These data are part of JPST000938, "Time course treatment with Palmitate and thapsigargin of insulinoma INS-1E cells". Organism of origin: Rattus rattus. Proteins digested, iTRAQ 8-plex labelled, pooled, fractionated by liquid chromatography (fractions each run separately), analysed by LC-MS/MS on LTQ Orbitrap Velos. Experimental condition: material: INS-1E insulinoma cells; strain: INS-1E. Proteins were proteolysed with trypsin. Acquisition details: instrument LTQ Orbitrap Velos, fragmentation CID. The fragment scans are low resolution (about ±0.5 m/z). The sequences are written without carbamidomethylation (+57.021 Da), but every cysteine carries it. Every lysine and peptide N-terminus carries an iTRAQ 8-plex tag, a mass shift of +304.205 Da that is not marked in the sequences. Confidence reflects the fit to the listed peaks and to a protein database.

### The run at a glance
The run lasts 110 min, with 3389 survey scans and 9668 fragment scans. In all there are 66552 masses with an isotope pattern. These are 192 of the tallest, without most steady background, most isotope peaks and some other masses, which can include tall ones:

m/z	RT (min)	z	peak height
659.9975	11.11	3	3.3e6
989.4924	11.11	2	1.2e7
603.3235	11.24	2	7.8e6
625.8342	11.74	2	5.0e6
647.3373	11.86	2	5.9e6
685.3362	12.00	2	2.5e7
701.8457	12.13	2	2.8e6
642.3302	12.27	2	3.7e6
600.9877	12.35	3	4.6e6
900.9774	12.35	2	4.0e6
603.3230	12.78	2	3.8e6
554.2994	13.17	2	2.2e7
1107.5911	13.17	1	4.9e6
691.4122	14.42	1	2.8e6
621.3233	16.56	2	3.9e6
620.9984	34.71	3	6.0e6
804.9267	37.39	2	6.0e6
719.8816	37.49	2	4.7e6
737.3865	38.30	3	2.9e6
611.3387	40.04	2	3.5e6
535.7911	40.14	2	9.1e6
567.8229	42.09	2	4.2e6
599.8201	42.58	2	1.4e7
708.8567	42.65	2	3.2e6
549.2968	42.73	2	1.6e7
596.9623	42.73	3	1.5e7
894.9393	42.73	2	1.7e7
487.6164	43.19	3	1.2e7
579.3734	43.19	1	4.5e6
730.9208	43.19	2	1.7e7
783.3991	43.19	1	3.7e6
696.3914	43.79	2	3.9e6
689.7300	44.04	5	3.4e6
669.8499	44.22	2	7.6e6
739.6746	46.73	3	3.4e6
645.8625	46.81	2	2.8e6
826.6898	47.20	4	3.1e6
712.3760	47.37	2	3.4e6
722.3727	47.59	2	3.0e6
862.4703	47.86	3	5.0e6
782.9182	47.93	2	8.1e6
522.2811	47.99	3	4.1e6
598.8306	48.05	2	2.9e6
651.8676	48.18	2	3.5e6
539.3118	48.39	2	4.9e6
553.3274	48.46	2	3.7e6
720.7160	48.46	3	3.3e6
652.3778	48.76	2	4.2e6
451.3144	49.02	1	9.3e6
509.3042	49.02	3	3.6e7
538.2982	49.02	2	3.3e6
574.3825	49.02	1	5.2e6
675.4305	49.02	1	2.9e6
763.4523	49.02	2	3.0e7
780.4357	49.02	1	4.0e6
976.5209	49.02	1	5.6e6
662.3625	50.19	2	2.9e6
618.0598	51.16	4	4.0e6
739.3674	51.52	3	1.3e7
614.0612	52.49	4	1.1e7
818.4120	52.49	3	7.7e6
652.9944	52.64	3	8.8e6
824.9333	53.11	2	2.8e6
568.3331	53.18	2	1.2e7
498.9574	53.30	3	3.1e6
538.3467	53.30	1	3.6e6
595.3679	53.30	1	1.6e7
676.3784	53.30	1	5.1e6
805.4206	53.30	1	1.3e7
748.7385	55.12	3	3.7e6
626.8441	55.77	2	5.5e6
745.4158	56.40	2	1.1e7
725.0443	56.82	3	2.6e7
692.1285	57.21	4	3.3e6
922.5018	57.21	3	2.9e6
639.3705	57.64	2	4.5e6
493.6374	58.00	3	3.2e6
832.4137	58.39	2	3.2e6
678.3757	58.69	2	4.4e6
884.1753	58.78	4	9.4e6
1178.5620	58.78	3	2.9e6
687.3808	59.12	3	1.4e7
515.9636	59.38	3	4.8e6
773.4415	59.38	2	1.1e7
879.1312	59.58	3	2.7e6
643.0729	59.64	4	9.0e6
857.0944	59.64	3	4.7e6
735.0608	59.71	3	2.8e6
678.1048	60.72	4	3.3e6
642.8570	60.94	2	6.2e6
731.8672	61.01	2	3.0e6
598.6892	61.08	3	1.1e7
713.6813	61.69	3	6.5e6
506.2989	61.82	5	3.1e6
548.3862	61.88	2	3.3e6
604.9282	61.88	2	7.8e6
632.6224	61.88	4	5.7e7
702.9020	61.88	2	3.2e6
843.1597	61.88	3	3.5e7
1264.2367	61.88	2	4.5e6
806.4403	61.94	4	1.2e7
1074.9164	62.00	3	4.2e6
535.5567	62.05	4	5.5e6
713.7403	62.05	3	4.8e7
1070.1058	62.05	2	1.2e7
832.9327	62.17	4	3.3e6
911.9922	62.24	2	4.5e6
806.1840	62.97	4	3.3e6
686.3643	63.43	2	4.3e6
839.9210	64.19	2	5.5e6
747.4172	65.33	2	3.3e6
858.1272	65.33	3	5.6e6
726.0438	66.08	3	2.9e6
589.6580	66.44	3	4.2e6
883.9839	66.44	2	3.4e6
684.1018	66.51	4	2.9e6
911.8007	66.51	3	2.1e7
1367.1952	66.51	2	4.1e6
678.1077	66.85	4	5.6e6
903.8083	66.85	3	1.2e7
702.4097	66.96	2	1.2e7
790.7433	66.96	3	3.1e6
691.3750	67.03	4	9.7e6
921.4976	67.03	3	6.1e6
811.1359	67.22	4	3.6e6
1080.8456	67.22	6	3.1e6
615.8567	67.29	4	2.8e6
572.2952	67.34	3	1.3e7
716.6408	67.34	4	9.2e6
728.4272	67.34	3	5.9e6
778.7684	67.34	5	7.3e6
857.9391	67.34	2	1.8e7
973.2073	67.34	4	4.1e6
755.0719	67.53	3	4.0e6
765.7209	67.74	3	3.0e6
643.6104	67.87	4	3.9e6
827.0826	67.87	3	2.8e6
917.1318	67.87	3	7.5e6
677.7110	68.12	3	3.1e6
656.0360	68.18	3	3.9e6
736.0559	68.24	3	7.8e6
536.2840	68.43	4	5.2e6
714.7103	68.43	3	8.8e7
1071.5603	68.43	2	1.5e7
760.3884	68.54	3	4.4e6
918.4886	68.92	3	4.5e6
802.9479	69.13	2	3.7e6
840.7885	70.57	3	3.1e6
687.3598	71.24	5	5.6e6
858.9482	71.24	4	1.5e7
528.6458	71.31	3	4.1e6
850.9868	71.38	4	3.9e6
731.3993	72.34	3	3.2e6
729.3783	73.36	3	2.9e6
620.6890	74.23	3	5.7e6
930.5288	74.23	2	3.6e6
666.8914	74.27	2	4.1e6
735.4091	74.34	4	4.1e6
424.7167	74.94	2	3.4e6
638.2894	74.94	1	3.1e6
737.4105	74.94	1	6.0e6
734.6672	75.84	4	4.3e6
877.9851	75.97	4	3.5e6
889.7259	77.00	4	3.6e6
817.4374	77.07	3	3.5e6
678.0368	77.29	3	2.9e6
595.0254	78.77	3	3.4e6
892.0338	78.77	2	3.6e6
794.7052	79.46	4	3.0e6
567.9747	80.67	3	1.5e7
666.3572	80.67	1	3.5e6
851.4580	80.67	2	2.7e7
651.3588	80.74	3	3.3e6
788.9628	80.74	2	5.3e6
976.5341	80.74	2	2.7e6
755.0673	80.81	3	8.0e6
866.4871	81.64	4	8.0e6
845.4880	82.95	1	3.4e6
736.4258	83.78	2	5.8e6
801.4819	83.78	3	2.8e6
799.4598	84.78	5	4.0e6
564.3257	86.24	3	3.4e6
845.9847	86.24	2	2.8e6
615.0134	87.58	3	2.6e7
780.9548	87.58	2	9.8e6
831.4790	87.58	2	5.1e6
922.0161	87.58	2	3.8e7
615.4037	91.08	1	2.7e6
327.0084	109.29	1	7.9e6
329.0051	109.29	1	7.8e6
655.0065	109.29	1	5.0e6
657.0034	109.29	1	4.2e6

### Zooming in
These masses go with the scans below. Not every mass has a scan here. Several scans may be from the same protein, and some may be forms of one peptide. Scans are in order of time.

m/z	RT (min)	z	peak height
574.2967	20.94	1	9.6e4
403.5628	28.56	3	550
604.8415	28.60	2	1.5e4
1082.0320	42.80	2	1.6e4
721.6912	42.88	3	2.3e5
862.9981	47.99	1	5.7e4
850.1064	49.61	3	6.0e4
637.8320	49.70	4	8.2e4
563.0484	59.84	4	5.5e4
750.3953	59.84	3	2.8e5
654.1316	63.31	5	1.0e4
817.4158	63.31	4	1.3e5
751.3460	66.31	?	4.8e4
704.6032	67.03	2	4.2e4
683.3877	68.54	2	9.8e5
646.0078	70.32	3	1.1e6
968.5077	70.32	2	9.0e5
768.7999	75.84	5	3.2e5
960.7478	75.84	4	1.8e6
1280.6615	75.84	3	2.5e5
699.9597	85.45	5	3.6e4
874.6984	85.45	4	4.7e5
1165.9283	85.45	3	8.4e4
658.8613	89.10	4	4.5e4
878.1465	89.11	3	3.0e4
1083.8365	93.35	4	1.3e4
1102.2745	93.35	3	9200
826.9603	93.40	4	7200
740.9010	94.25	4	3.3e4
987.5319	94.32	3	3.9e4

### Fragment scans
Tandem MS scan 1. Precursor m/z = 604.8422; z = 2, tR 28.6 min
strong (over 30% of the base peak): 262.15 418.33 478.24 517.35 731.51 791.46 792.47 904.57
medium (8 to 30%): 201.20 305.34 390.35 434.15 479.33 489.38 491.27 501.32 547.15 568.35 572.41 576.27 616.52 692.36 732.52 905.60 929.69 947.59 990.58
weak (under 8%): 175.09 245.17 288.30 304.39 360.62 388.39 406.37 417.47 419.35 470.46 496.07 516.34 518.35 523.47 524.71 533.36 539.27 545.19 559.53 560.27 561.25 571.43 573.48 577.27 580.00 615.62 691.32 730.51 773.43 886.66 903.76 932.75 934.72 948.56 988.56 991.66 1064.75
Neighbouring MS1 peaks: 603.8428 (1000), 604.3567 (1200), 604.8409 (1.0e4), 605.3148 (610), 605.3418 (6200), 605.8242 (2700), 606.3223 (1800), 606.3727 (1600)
Interpreted peaks:
175.09 y1
245.17 y2-NH3
262.15 y2
390.35 a1
418.33 b1
419.35 b1 isotope
478.24 y4
479.33 y4 isotope
489.38 a2
517.35 b2
518.35 b2 isotope
576.27 y5-NH3
577.27 y5-NH3 isotope
616.52 b3
692.36 y6
731.51 b4
732.52 b4 isotope
773.43 y7-H2O
791.46 y7
792.47 y7 isotope
929.69 b6-H2O
947.59 b6
948.56 b6 isotope
Ranked matches:
* IVVDSESR: secure
From: RNA binding motif protein 26 (Rbm26, D3ZRC3, Rattus norvegicus)

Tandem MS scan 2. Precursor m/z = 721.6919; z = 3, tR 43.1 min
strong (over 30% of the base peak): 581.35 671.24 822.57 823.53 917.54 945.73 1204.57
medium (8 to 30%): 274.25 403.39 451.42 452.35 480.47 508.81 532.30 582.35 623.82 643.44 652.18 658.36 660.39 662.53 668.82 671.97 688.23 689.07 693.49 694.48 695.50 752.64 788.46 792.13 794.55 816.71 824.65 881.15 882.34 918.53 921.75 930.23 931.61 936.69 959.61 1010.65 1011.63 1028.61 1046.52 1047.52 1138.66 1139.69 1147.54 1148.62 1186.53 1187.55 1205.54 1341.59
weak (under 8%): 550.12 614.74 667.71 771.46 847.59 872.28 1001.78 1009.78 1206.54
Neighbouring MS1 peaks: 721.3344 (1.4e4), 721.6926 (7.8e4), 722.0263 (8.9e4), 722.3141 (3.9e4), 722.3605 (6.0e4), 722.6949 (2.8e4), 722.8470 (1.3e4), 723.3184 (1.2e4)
Interpreted peaks:
274.25 y2
403.39 y3
452.35 b1
480.47 b5^2
508.81 b6^2
532.30 y4
581.35 b2
582.35 b2 isotope
614.74 b8-H2O^2
623.82 b8^2
660.39 y5
662.53 y11-H2O^2
671.24 y11^2
694.48 b3
695.50 b3 isotope
752.64 b10^2
771.46 y6-NH3
788.46 y6
792.13 y13^2
794.55 a4
816.71 b11^2
822.57 b4
823.53 b4 isotope
847.59 y14-H2O^2
881.15 b12^2
917.54 y7
918.53 y7 isotope
931.61 a5
936.69 b13-H2O^2
945.73 b13^2
959.61 b5
1046.52 y8
1047.52 y8 isotope
1147.54 y9
1148.62 y9 isotope
1204.57 y10
1205.54 y10 isotope
1341.59 y11
Ranked matches:
* FELQHGTEEQQEEVR: secure
From: Pre-mRNA-processing factor 6 (Prpf6, A1A5S1, Rattus norvegicus)

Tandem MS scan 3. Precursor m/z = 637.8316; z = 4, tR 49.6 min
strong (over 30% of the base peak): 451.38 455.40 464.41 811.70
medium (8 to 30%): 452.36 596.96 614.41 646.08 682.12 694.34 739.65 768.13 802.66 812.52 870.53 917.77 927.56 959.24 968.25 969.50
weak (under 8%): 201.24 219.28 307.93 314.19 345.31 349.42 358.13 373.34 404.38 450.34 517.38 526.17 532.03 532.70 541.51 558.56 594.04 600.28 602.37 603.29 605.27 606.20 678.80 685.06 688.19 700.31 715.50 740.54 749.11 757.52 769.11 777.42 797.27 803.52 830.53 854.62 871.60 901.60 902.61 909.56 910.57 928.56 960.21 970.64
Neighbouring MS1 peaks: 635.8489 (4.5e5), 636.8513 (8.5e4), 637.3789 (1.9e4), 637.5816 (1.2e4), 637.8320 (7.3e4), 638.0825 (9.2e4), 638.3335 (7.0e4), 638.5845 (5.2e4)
Interpreted peaks:
451.38 y1
452.36 y1 isotope
464.41 y5^2
517.38 b2-H2O
596.96 b8^2
614.41 y2
682.12 b10^2
715.50 y3
739.65 b11^2
768.13 b12^2
802.66 b13-H2O^2
811.70 b13^2
830.53 y4
917.77 b15^2
927.56 y5
928.56 y5 isotope
959.24 b16-H2O^2
968.25 b16^2
Ranked matches:
* ETARPGFEAVDGSPDTYK: secure
From: Golgi brefeldin A resistant guanine nucleotide exchange factor 1 (Gbf1, F1M8X9, Rattus norvegicus)

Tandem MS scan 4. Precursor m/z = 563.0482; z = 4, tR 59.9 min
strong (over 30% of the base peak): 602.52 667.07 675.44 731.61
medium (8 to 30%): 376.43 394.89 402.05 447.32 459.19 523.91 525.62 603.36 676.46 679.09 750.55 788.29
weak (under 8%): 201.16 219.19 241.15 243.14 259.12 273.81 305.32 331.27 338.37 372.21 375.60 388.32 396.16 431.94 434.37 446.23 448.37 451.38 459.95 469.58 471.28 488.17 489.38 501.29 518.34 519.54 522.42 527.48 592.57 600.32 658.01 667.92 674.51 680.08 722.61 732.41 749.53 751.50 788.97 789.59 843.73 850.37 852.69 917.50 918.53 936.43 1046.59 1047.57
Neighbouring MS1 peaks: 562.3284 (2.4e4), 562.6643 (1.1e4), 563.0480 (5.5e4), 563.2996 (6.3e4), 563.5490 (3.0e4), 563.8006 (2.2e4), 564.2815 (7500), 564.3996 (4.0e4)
Interpreted peaks:
376.43 b1
394.89 b5^2
402.05 y10^3
447.32 b2
448.37 b2 isotope
489.38 y8^2
518.34 a3
522.42 y4
523.91 b7^2
525.62 y13^3
602.52 y10^2
667.07 y11^2
675.44 b4
676.46 b4 isotope
731.61 y12^2
788.29 y13^2
917.50 b6
918.53 b6 isotope
1046.59 b7
1047.57 b7 isotope
Ranked matches:
* AAVELEEPEDARIM[Oxidation]LSR: secure
From: Pre-mRNA-processing factor 6 (Prpf6, A1A5S1, Rattus norvegicus)

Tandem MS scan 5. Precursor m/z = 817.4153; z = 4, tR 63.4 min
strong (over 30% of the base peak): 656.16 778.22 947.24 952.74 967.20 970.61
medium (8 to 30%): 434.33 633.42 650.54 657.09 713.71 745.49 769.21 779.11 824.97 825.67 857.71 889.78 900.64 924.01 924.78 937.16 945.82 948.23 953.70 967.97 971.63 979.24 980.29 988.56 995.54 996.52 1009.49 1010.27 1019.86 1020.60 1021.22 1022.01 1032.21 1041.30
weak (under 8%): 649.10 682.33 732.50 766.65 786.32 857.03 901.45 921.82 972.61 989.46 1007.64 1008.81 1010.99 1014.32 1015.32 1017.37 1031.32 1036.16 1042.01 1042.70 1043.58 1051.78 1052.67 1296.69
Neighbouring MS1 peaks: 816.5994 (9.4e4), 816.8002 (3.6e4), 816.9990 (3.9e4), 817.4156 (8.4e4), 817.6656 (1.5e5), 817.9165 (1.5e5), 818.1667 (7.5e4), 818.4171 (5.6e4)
Interpreted peaks:
434.33 b1
633.42 b3
656.16 y12^2
682.33 b9^2
713.71 y13^2
732.50 b4
778.22 y14^2
786.32 y7
857.03 b12^2
952.74 y17^2
970.61 y9
971.63 y9 isotope
979.24 b14^2
1010.27 y18^2
Ranked matches:
* EAQVNVRM[Oxidation]DSFDEDLARPSGLLAQER: secure
From: Thyroid hormone receptor-associated protein 3 (Thrap3, Q5M7V8, Rattus norvegicus)

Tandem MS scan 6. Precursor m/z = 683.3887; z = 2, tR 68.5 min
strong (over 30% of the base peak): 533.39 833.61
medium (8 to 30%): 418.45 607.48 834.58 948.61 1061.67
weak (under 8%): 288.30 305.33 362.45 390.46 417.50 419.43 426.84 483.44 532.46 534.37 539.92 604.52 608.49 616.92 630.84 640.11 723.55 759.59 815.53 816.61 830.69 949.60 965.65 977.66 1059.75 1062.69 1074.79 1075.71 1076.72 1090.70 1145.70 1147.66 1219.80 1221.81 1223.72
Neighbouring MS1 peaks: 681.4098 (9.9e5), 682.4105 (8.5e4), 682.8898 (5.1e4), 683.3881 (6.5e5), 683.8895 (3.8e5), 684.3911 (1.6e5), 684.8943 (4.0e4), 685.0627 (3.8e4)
Interpreted peaks:
390.46 a1
418.45 b1
419.43 b1 isotope
533.39 b2
534.37 b2 isotope
607.48 y5
608.49 y5 isotope
759.59 b4
815.53 y7-H2O
833.61 y7
834.58 y7 isotope
948.61 y8
949.60 y8 isotope
977.66 b6
1090.70 b7
Ranked matches:
* IDPEAFITR: secure
From: Stalled ribosome sensor GCN1 (Gcn1, F1LRI5, Rattus norvegicus)

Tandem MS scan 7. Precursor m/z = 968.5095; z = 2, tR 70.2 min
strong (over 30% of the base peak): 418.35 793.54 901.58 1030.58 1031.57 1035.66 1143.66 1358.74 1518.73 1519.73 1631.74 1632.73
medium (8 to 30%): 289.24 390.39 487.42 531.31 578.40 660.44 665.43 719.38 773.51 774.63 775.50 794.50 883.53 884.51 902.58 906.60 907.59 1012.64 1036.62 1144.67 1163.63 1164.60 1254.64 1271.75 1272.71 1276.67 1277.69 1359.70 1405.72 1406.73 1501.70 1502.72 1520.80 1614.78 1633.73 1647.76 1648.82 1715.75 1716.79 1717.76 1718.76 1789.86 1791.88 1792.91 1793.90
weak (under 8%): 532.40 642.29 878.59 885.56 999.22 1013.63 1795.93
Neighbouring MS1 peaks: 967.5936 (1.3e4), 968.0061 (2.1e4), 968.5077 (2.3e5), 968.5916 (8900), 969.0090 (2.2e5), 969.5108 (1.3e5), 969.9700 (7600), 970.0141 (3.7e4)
Interpreted peaks:
289.24 y2
390.39 a1
418.35 b1 or y3
531.31 y4
532.40 y4 isotope
578.40 b2
642.29 y5-H2O
660.44 y5
665.43 b3
773.51 y6
774.63 y6 isotope
775.50 b4-H2O
793.54 b4
794.50 b4 isotope
878.59 a5
883.53 y7-H2O
884.51 y7-NH3
885.56 y7-NH3 isotope
901.58 y7
902.58 y7 isotope
906.60 b5
907.59 b5 isotope
1012.64 y8-H2O
1030.58 y8
1031.57 y8 isotope
1035.66 b6
1036.62 b6 isotope
1143.66 y9
1144.67 y9 isotope
1163.63 b7
1164.60 b7 isotope
1254.64 y10-NH3
1271.75 y10
1272.71 y10 isotope
1276.67 b8
1277.69 b8 isotope
1358.74 y11
1359.70 y11 isotope
1405.72 b9
1406.73 b9 isotope
1501.70 y12-NH3
1502.72 y12-NH3 isotope
1518.73 y12
1519.73 y12 isotope
1647.76 b11
1648.82 b11 isotope
Ranked matches:
* LCSQLEQLELENR: secure
From: GRIP1-associated protein 1 (Gripap1, Q9JHZ4, Rattus norvegicus)

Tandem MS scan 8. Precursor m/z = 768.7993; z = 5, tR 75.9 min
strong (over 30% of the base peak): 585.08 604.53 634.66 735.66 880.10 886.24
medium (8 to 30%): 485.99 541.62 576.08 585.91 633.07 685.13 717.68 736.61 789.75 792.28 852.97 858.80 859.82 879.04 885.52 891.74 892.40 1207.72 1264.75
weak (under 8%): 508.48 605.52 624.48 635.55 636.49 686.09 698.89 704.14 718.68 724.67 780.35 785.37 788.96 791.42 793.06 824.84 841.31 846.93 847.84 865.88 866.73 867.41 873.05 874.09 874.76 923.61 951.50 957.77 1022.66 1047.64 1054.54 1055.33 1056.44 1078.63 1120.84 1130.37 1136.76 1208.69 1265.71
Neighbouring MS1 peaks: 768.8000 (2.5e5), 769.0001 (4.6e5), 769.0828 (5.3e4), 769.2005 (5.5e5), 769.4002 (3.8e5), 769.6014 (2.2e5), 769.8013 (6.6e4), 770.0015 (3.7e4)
Interpreted peaks:
485.99 y6^2
508.48 y2
585.08 y8^2
604.53 b3
633.07 b10^2
634.66 y9^2
685.13 y10^2
735.66 y11^2
736.61 y4
792.28 y12^2
859.82 y21^3
1022.66 b7
1136.76 b8
1207.72 b9
1208.69 b9 isotope
1264.75 b10
1265.71 b10 isotope
Ranked matches:
* EGLLSM[Oxidation]ANAGPNTN[Deamidated]GSQFFITTVPTPHLDGK: probable
* EGLLSM[Oxidation]ANAGPN[Deamidated]TNGSQFFITTVPTPHLDGK: outside chance
Too few site-determining ions to place the modification firmly.
From: Peptidyl-prolyl cis-trans isomerase D (Ppid, Q6DGG0, Rattus norvegicus)

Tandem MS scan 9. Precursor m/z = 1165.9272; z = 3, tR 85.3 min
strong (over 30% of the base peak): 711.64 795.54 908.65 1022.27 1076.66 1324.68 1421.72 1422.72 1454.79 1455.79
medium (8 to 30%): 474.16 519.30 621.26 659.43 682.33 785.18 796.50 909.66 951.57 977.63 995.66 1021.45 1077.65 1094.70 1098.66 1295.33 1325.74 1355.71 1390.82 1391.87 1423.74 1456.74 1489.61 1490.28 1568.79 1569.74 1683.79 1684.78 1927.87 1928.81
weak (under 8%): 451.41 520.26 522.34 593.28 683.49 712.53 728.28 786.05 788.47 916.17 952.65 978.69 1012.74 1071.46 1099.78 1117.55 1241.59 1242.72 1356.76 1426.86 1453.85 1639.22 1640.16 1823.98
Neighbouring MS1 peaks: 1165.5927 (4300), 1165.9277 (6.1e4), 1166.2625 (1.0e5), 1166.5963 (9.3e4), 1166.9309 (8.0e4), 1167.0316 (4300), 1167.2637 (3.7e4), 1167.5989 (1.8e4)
Interpreted peaks:
451.41 y1
519.30 b2
520.26 b2 isotope
522.34 y2
659.43 y3
682.33 b3
683.49 b3 isotope
711.64 y9^2
785.18 y10^2
788.47 y4
795.54 b4
796.50 b4 isotope
908.65 b5
909.66 b5 isotope
916.17 y12^2
951.57 y5
952.65 y5 isotope
977.63 b6-H2O
978.69 b6-H2O isotope
995.66 b6
1012.74 y14-H2O^2
1021.45 y14^2
1076.66 b7-H2O
1077.65 b7-H2O isotope
1094.70 b7
1098.66 y6
1099.78 y6 isotope
1241.59 b8
1242.72 b8 isotope
1324.68 y8
1325.74 y8 isotope
1355.71 b9
1356.76 b9 isotope
1421.72 y9
1422.72 y9 isotope
1426.86 a10
1454.79 b10
1455.79 b10 isotope
1489.61 y22^2
1568.79 y10
1569.74 y10 isotope
1683.79 y11
1684.78 y11 isotope
1927.87 b14 or y13-NH3
Ranked matches:
* VDYILSVM[Oxidation]NVPNFDFPPEFYEHAK: secure
From: Guanine nucleotide-binding protein G(s) subunit alpha isoforms XLas (Gnas, Q63803, Rattus norvegicus)

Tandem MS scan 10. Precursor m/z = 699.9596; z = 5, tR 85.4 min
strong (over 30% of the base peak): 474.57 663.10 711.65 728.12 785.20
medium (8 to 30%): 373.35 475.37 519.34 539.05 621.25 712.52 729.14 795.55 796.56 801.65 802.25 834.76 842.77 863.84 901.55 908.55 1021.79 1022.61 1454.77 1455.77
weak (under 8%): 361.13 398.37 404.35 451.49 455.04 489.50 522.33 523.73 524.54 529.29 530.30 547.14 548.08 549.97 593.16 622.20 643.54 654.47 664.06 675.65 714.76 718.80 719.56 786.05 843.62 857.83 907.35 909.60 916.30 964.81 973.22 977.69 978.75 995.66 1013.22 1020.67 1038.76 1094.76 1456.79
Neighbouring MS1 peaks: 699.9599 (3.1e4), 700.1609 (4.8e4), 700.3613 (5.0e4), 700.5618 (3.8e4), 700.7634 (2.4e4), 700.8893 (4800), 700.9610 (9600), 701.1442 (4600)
The same neutral mass as scan 9, at another charge and at about the same time. Recurring here: scan 9's b7, b10, y1, y2, y9^2, y10^2, y12^2 and y14^2.
Interpreted peaks:
404.35 b1
451.49 y1
519.34 b2
522.33 y2
549.97 y6^2
654.47 a3
663.10 y8^2
711.65 y9^2
728.12 b10^2
785.20 y10^2
795.55 b4
796.56 b4 isotope
801.65 y17^3
834.76 y18^3
842.77 y11^2
863.84 y19^3
901.55 y20^3
908.55 b5
909.60 b5 isotope
916.30 y12^2
973.22 y13^2
995.66 b6
1021.79 y14^2
1094.76 b7
1454.77 b10
1455.77 b10 isotope
Ranked matches:
* VDYILSVM[Oxidation]NVPNFDFPPEFYEHAK: secure
From: Guanine nucleotide-binding protein G(s) subunit alpha isoforms XLas (Gnas, Q63803, Rattus norvegicus)

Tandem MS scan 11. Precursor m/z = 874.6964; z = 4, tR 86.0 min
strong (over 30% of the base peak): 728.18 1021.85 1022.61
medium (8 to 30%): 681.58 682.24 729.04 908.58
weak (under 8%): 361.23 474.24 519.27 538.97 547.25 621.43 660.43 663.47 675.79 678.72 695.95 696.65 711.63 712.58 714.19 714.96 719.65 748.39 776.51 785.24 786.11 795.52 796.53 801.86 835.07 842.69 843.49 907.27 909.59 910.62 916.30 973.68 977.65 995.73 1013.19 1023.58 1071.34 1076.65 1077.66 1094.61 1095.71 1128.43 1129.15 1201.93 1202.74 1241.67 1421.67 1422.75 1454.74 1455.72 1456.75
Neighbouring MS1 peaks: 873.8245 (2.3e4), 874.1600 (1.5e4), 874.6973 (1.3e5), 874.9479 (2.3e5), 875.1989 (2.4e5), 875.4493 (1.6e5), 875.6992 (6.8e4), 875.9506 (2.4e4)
Same neutral mass as scan 9, in a different charge state. The peaks in common include scan 9's b4, b5, b7, b10, y9, y9^2, y12^2 and y14^2.
Interpreted peaks:
519.27 b2
621.43 b8^2
681.58 y14^3
682.24 b3
711.63 y9^2
728.18 b10^2
795.52 b4
796.53 b4 isotope
842.69 y11^2
908.58 b5
909.59 b5 isotope
916.30 y12^2
977.65 b6-H2O
1021.85 y14^2
1076.65 b7-H2O
1077.66 b7-H2O isotope
1094.61 b7
1095.71 b7 isotope
1201.93 y17^2
1421.67 y9
1422.75 y9 isotope
1454.74 b10
1455.72 b10 isotope
Ranked matches:
* VDYILSVM[Oxidation]NVPNFDFPPEFYEHAK: secure
From: Guanine nucleotide-binding protein G(s) subunit alpha isoforms XLas (Gnas, Q63803, Rattus norvegicus)

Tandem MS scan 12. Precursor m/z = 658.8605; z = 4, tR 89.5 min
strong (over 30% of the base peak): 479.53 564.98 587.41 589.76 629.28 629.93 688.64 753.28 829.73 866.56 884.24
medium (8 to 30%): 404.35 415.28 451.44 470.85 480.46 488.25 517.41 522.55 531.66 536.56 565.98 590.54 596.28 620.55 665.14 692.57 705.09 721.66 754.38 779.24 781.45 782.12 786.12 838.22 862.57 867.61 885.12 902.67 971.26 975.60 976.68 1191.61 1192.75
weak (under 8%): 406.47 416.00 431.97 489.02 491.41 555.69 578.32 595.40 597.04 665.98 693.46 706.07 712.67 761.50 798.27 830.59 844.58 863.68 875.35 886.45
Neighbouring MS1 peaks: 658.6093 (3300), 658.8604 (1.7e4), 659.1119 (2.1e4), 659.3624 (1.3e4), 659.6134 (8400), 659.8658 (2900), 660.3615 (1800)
Interpreted peaks:
404.35 b1
415.28 y5^2
451.44 y1
517.41 b2
536.56 y7^2
564.98 y8^2
595.40 y3
620.55 y9-H2O^2
629.28 y9^2
665.14 y10^2
688.64 b10^2
692.57 y4
693.46 y4 isotope
712.67 y11-H2O^2
721.66 y11^2
753.28 b11^2
761.50 b4
781.45 b12^2
786.12 y12^2
829.73 y13^2 or y5
838.22 b13^2
844.58 b5-H2O
862.57 b5
863.68 b5 isotope
902.67 b14^2
971.26 b15^2
975.60 b6
976.68 b6 isotope
1191.61 b8
1192.75 b8 isotope
Ranked matches:
* VLEDTLSELAEGLEHPGSK: secure
From: Calcineurin-binding protein cabin-1 (Cabin1, O88480, Rattus norvegicus)

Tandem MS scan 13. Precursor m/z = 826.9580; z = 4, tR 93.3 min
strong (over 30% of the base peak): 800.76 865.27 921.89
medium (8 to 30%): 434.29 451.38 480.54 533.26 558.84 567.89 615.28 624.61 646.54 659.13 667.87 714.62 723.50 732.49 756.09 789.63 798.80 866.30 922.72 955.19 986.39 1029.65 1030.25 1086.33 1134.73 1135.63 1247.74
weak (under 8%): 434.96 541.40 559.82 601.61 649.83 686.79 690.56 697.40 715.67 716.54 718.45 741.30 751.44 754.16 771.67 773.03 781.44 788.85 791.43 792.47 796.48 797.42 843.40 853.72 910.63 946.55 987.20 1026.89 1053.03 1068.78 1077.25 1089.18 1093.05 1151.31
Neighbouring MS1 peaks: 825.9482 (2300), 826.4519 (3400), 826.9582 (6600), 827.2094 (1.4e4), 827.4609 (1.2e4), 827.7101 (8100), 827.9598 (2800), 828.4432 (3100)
Interpreted peaks:
434.29 b1
533.26 b2
624.61 b9^2
646.54 b3
732.49 a4 or b11^2
800.76 y13^2
865.27 y14^2
921.89 y15^2
986.39 y16^2
1029.65 y8 or y17^2
1086.33 y18^2
1134.73 b8
1135.63 b8 isotope
1247.74 b9
Ranked matches:
* EVLNSGTELSEIEPNVFLRPFLEVIR: probable
From: Golgi brefeldin A resistant guanine nucleotide exchange factor 1 (Gbf1, F1M8X9, Rattus norvegicus)

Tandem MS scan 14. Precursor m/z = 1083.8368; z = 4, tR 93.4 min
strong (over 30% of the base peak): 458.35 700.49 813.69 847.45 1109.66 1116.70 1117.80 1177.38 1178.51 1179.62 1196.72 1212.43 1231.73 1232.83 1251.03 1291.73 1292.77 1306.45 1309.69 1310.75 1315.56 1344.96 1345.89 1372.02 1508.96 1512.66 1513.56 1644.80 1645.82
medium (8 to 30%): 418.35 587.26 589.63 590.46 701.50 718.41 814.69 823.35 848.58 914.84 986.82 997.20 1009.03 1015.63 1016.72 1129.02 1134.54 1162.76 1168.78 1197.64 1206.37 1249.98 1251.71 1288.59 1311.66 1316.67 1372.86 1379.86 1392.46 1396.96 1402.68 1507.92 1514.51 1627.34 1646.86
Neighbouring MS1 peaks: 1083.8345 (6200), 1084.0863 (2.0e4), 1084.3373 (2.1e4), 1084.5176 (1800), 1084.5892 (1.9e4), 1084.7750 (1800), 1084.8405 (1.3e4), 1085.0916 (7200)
Interpreted peaks:
418.35 b1
458.35 y4
587.26 y5
590.46 b3
700.49 y6
701.50 y6 isotope
718.41 b4
813.69 y7
814.69 y7 isotope
847.45 b5
848.58 b5 isotope
997.20 b20^3
1009.03 y23^3
1015.63 y9
1109.66 b7
1116.70 y10
1117.80 y10 isotope
1162.76 y27^3
1177.38 y17^2
1196.72 b8
1197.64 b8 isotope
1231.73 y11
1251.03 y18^2
1288.59 b17^2
1291.73 b9-H2O
1292.77 b28^3 or b9-NH3
1309.69 b9
1315.56 y19^2
1344.96 b18^2 or y12
1372.02 y20^2
1507.92 y13
1512.66 y23^2
1644.80 y14
1645.82 y14 isotope
Ranked matches:
* IGDQEFDSLPALLEFYKIHYLDTTTLIEPVSR: secure
From: Adapter molecule crk (Crk, Q63768, Rattus norvegicus)

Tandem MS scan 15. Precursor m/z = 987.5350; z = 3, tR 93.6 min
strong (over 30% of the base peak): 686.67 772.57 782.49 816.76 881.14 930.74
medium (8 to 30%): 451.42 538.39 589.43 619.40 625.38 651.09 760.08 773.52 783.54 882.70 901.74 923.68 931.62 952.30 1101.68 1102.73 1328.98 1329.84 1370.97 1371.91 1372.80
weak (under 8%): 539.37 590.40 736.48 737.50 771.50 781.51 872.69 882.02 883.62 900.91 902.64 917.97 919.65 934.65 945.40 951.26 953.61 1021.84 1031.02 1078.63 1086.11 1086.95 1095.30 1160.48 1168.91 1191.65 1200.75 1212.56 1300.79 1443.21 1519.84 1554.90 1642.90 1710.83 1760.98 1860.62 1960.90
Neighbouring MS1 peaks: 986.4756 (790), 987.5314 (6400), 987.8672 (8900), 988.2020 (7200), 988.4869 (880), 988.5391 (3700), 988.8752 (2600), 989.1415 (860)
Interpreted peaks:
451.42 y1
538.39 y2
539.37 y2 isotope
619.40 b3
625.38 y3
651.09 b9^2
686.67 b10^2
760.08 b11^2
772.57 y4
773.52 y4 isotope
782.49 b4
783.54 b4 isotope
816.76 b12^2
881.14 b13^2
901.74 y5
902.64 y5 isotope
930.74 b14^2
1021.84 b16-H2O^2
1086.11 b17-H2O^2
1095.30 b17^2
1101.68 y7
1102.73 y7 isotope
1168.91 b18^2
1200.75 y8
1300.79 b9
1329.84 y9
1371.91 b10
1372.80 b10 isotope
1760.98 b13
Ranked matches:
* GQEYPPPNLAFLEVLSEFSSK: secure
From: a variant or close relative of Cohesin subunit SA (Stag2, A0A0G2K4D9, Rattus norvegicus)

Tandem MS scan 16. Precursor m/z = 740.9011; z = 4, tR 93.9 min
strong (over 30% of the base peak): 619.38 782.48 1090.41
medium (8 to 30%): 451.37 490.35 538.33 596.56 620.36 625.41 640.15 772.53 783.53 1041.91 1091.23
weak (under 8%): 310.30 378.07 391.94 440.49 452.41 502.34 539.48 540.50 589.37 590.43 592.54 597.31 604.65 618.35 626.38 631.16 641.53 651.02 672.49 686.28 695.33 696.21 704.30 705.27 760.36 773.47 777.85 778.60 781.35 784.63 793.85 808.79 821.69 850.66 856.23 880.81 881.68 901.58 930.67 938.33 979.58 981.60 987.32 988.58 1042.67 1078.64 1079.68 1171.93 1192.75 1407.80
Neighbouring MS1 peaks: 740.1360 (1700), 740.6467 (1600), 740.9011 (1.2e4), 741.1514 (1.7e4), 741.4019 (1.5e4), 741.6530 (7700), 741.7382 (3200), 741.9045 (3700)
Same neutral mass as scan 15, at another charge and at about the same time. Recurring here: that scan's b3, b4, b14^2, y1, y2, y3, y4 and y5.
Interpreted peaks:
451.37 y1
452.41 y1 isotope
490.35 b2
538.33 y2
539.48 y2 isotope
619.38 b3
620.36 b3 isotope
625.41 y3
626.38 y3 isotope
772.53 y4
773.47 y4 isotope
782.48 b4
783.53 b4 isotope
901.58 y5
930.67 b14^2
988.58 y6
1041.91 y16^2
1090.41 y17^2
1171.93 y18^2
Ranked matches:
* GQEYPPPNLAFLEVLSEFSSK: secure
From: a variant or close relative of Cohesin subunit SA (Stag2, A0A0G2K4D9, Rattus norvegicus)

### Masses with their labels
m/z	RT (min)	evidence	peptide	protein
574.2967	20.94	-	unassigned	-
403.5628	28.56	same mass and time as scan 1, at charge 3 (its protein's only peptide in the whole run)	IVVDSESR	Rbm26 (rests on one peptide)
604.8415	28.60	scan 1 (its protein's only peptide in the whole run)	IVVDSESR	Rbm26 (rests on one peptide)
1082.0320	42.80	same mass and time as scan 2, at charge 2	FELQHGTEEQQEEVR	Prpf6
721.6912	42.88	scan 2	FELQHGTEEQQEEVR	Prpf6
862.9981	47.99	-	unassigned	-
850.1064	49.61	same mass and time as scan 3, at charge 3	ETARPGFEAVDGSPDTYK	Gbf1
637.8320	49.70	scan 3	ETARPGFEAVDGSPDTYK	Gbf1
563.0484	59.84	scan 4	AAVELEEPEDARIM[Oxidation]LSR	Prpf6
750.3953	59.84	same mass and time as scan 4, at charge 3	AAVELEEPEDARIM[Oxidation]LSR	Prpf6
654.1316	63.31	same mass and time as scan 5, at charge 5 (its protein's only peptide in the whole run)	EAQVNVRM[Oxidation]DSFDEDLARPSGLLAQER	Thrap3 (rests on one peptide)
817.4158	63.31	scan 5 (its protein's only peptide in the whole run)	EAQVNVRM[Oxidation]DSFDEDLARPSGLLAQER	Thrap3 (rests on one peptide)
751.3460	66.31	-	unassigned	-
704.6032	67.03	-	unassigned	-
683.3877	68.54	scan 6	IDPEAFITR	Gcn1
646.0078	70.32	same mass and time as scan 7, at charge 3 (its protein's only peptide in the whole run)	LCSQLEQLELENR	Gripap1 (rests on one peptide)
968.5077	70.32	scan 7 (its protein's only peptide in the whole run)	LCSQLEQLELENR	Gripap1 (rests on one peptide)
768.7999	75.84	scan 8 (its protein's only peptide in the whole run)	EGLLSM[Oxidation]ANAGPNTN[Deamidated]GSQFFITTVPTPHLDGK (site uncertain)	Ppid (rests on one peptide)
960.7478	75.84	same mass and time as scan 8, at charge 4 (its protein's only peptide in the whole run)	EGLLSM[Oxidation]ANAGPNTN[Deamidated]GSQFFITTVPTPHLDGK (site uncertain)	Ppid (rests on one peptide)
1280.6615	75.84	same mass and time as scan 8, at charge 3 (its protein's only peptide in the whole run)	EGLLSM[Oxidation]ANAGPNTN[Deamidated]GSQFFITTVPTPHLDGK (site uncertain)	Ppid (rests on one peptide)
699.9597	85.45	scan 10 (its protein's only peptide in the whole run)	VDYILSVM[Oxidation]NVPNFDFPPEFYEHAK	Gnas (rests on one peptide)
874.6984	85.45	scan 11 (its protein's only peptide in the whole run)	VDYILSVM[Oxidation]NVPNFDFPPEFYEHAK	Gnas (rests on one peptide)
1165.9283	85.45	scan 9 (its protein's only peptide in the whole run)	VDYILSVM[Oxidation]NVPNFDFPPEFYEHAK	Gnas (rests on one peptide)
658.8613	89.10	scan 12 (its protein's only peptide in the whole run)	VLEDTLSELAEGLEHPGSK	Cabin1 (rests on one peptide)
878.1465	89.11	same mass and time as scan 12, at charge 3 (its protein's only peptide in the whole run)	VLEDTLSELAEGLEHPGSK	Cabin1 (rests on one peptide)
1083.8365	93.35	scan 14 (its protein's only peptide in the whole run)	IGDQEFDSLPALLEFYKIHYLDTTTLIEPVSR	Crk (rests on one peptide)
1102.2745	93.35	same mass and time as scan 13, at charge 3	EVLNSGTELSEIEPNVFLRPFLEVIR	Gbf1
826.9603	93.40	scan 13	EVLNSGTELSEIEPNVFLRPFLEVIR	Gbf1
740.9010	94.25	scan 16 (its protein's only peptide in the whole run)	GQEYPPPNLAFLEVLSEFSSK	a variant or close relative of Stag2 (rests on one peptide)
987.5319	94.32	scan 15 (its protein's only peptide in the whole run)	GQEYPPPNLAFLEVLSEFSSK	a variant or close relative of Stag2 (rests on one peptide)

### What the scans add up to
- Scans 2 and 4: 2 peptides of Pre-mRNA-processing factor 6 (Prpf6, A1A5S1, Rattus norvegicus). These scans cover residues 409-425 and 884-898 of its 941 residues.
- Scans 3 and 13: 2 peptides of Golgi brefeldin A resistant guanine nucleotide exchange factor 1 (Gbf1, F1M8X9, Rattus norvegicus). These scans cover residues 48-73 and 608-625 of its 1862 residues.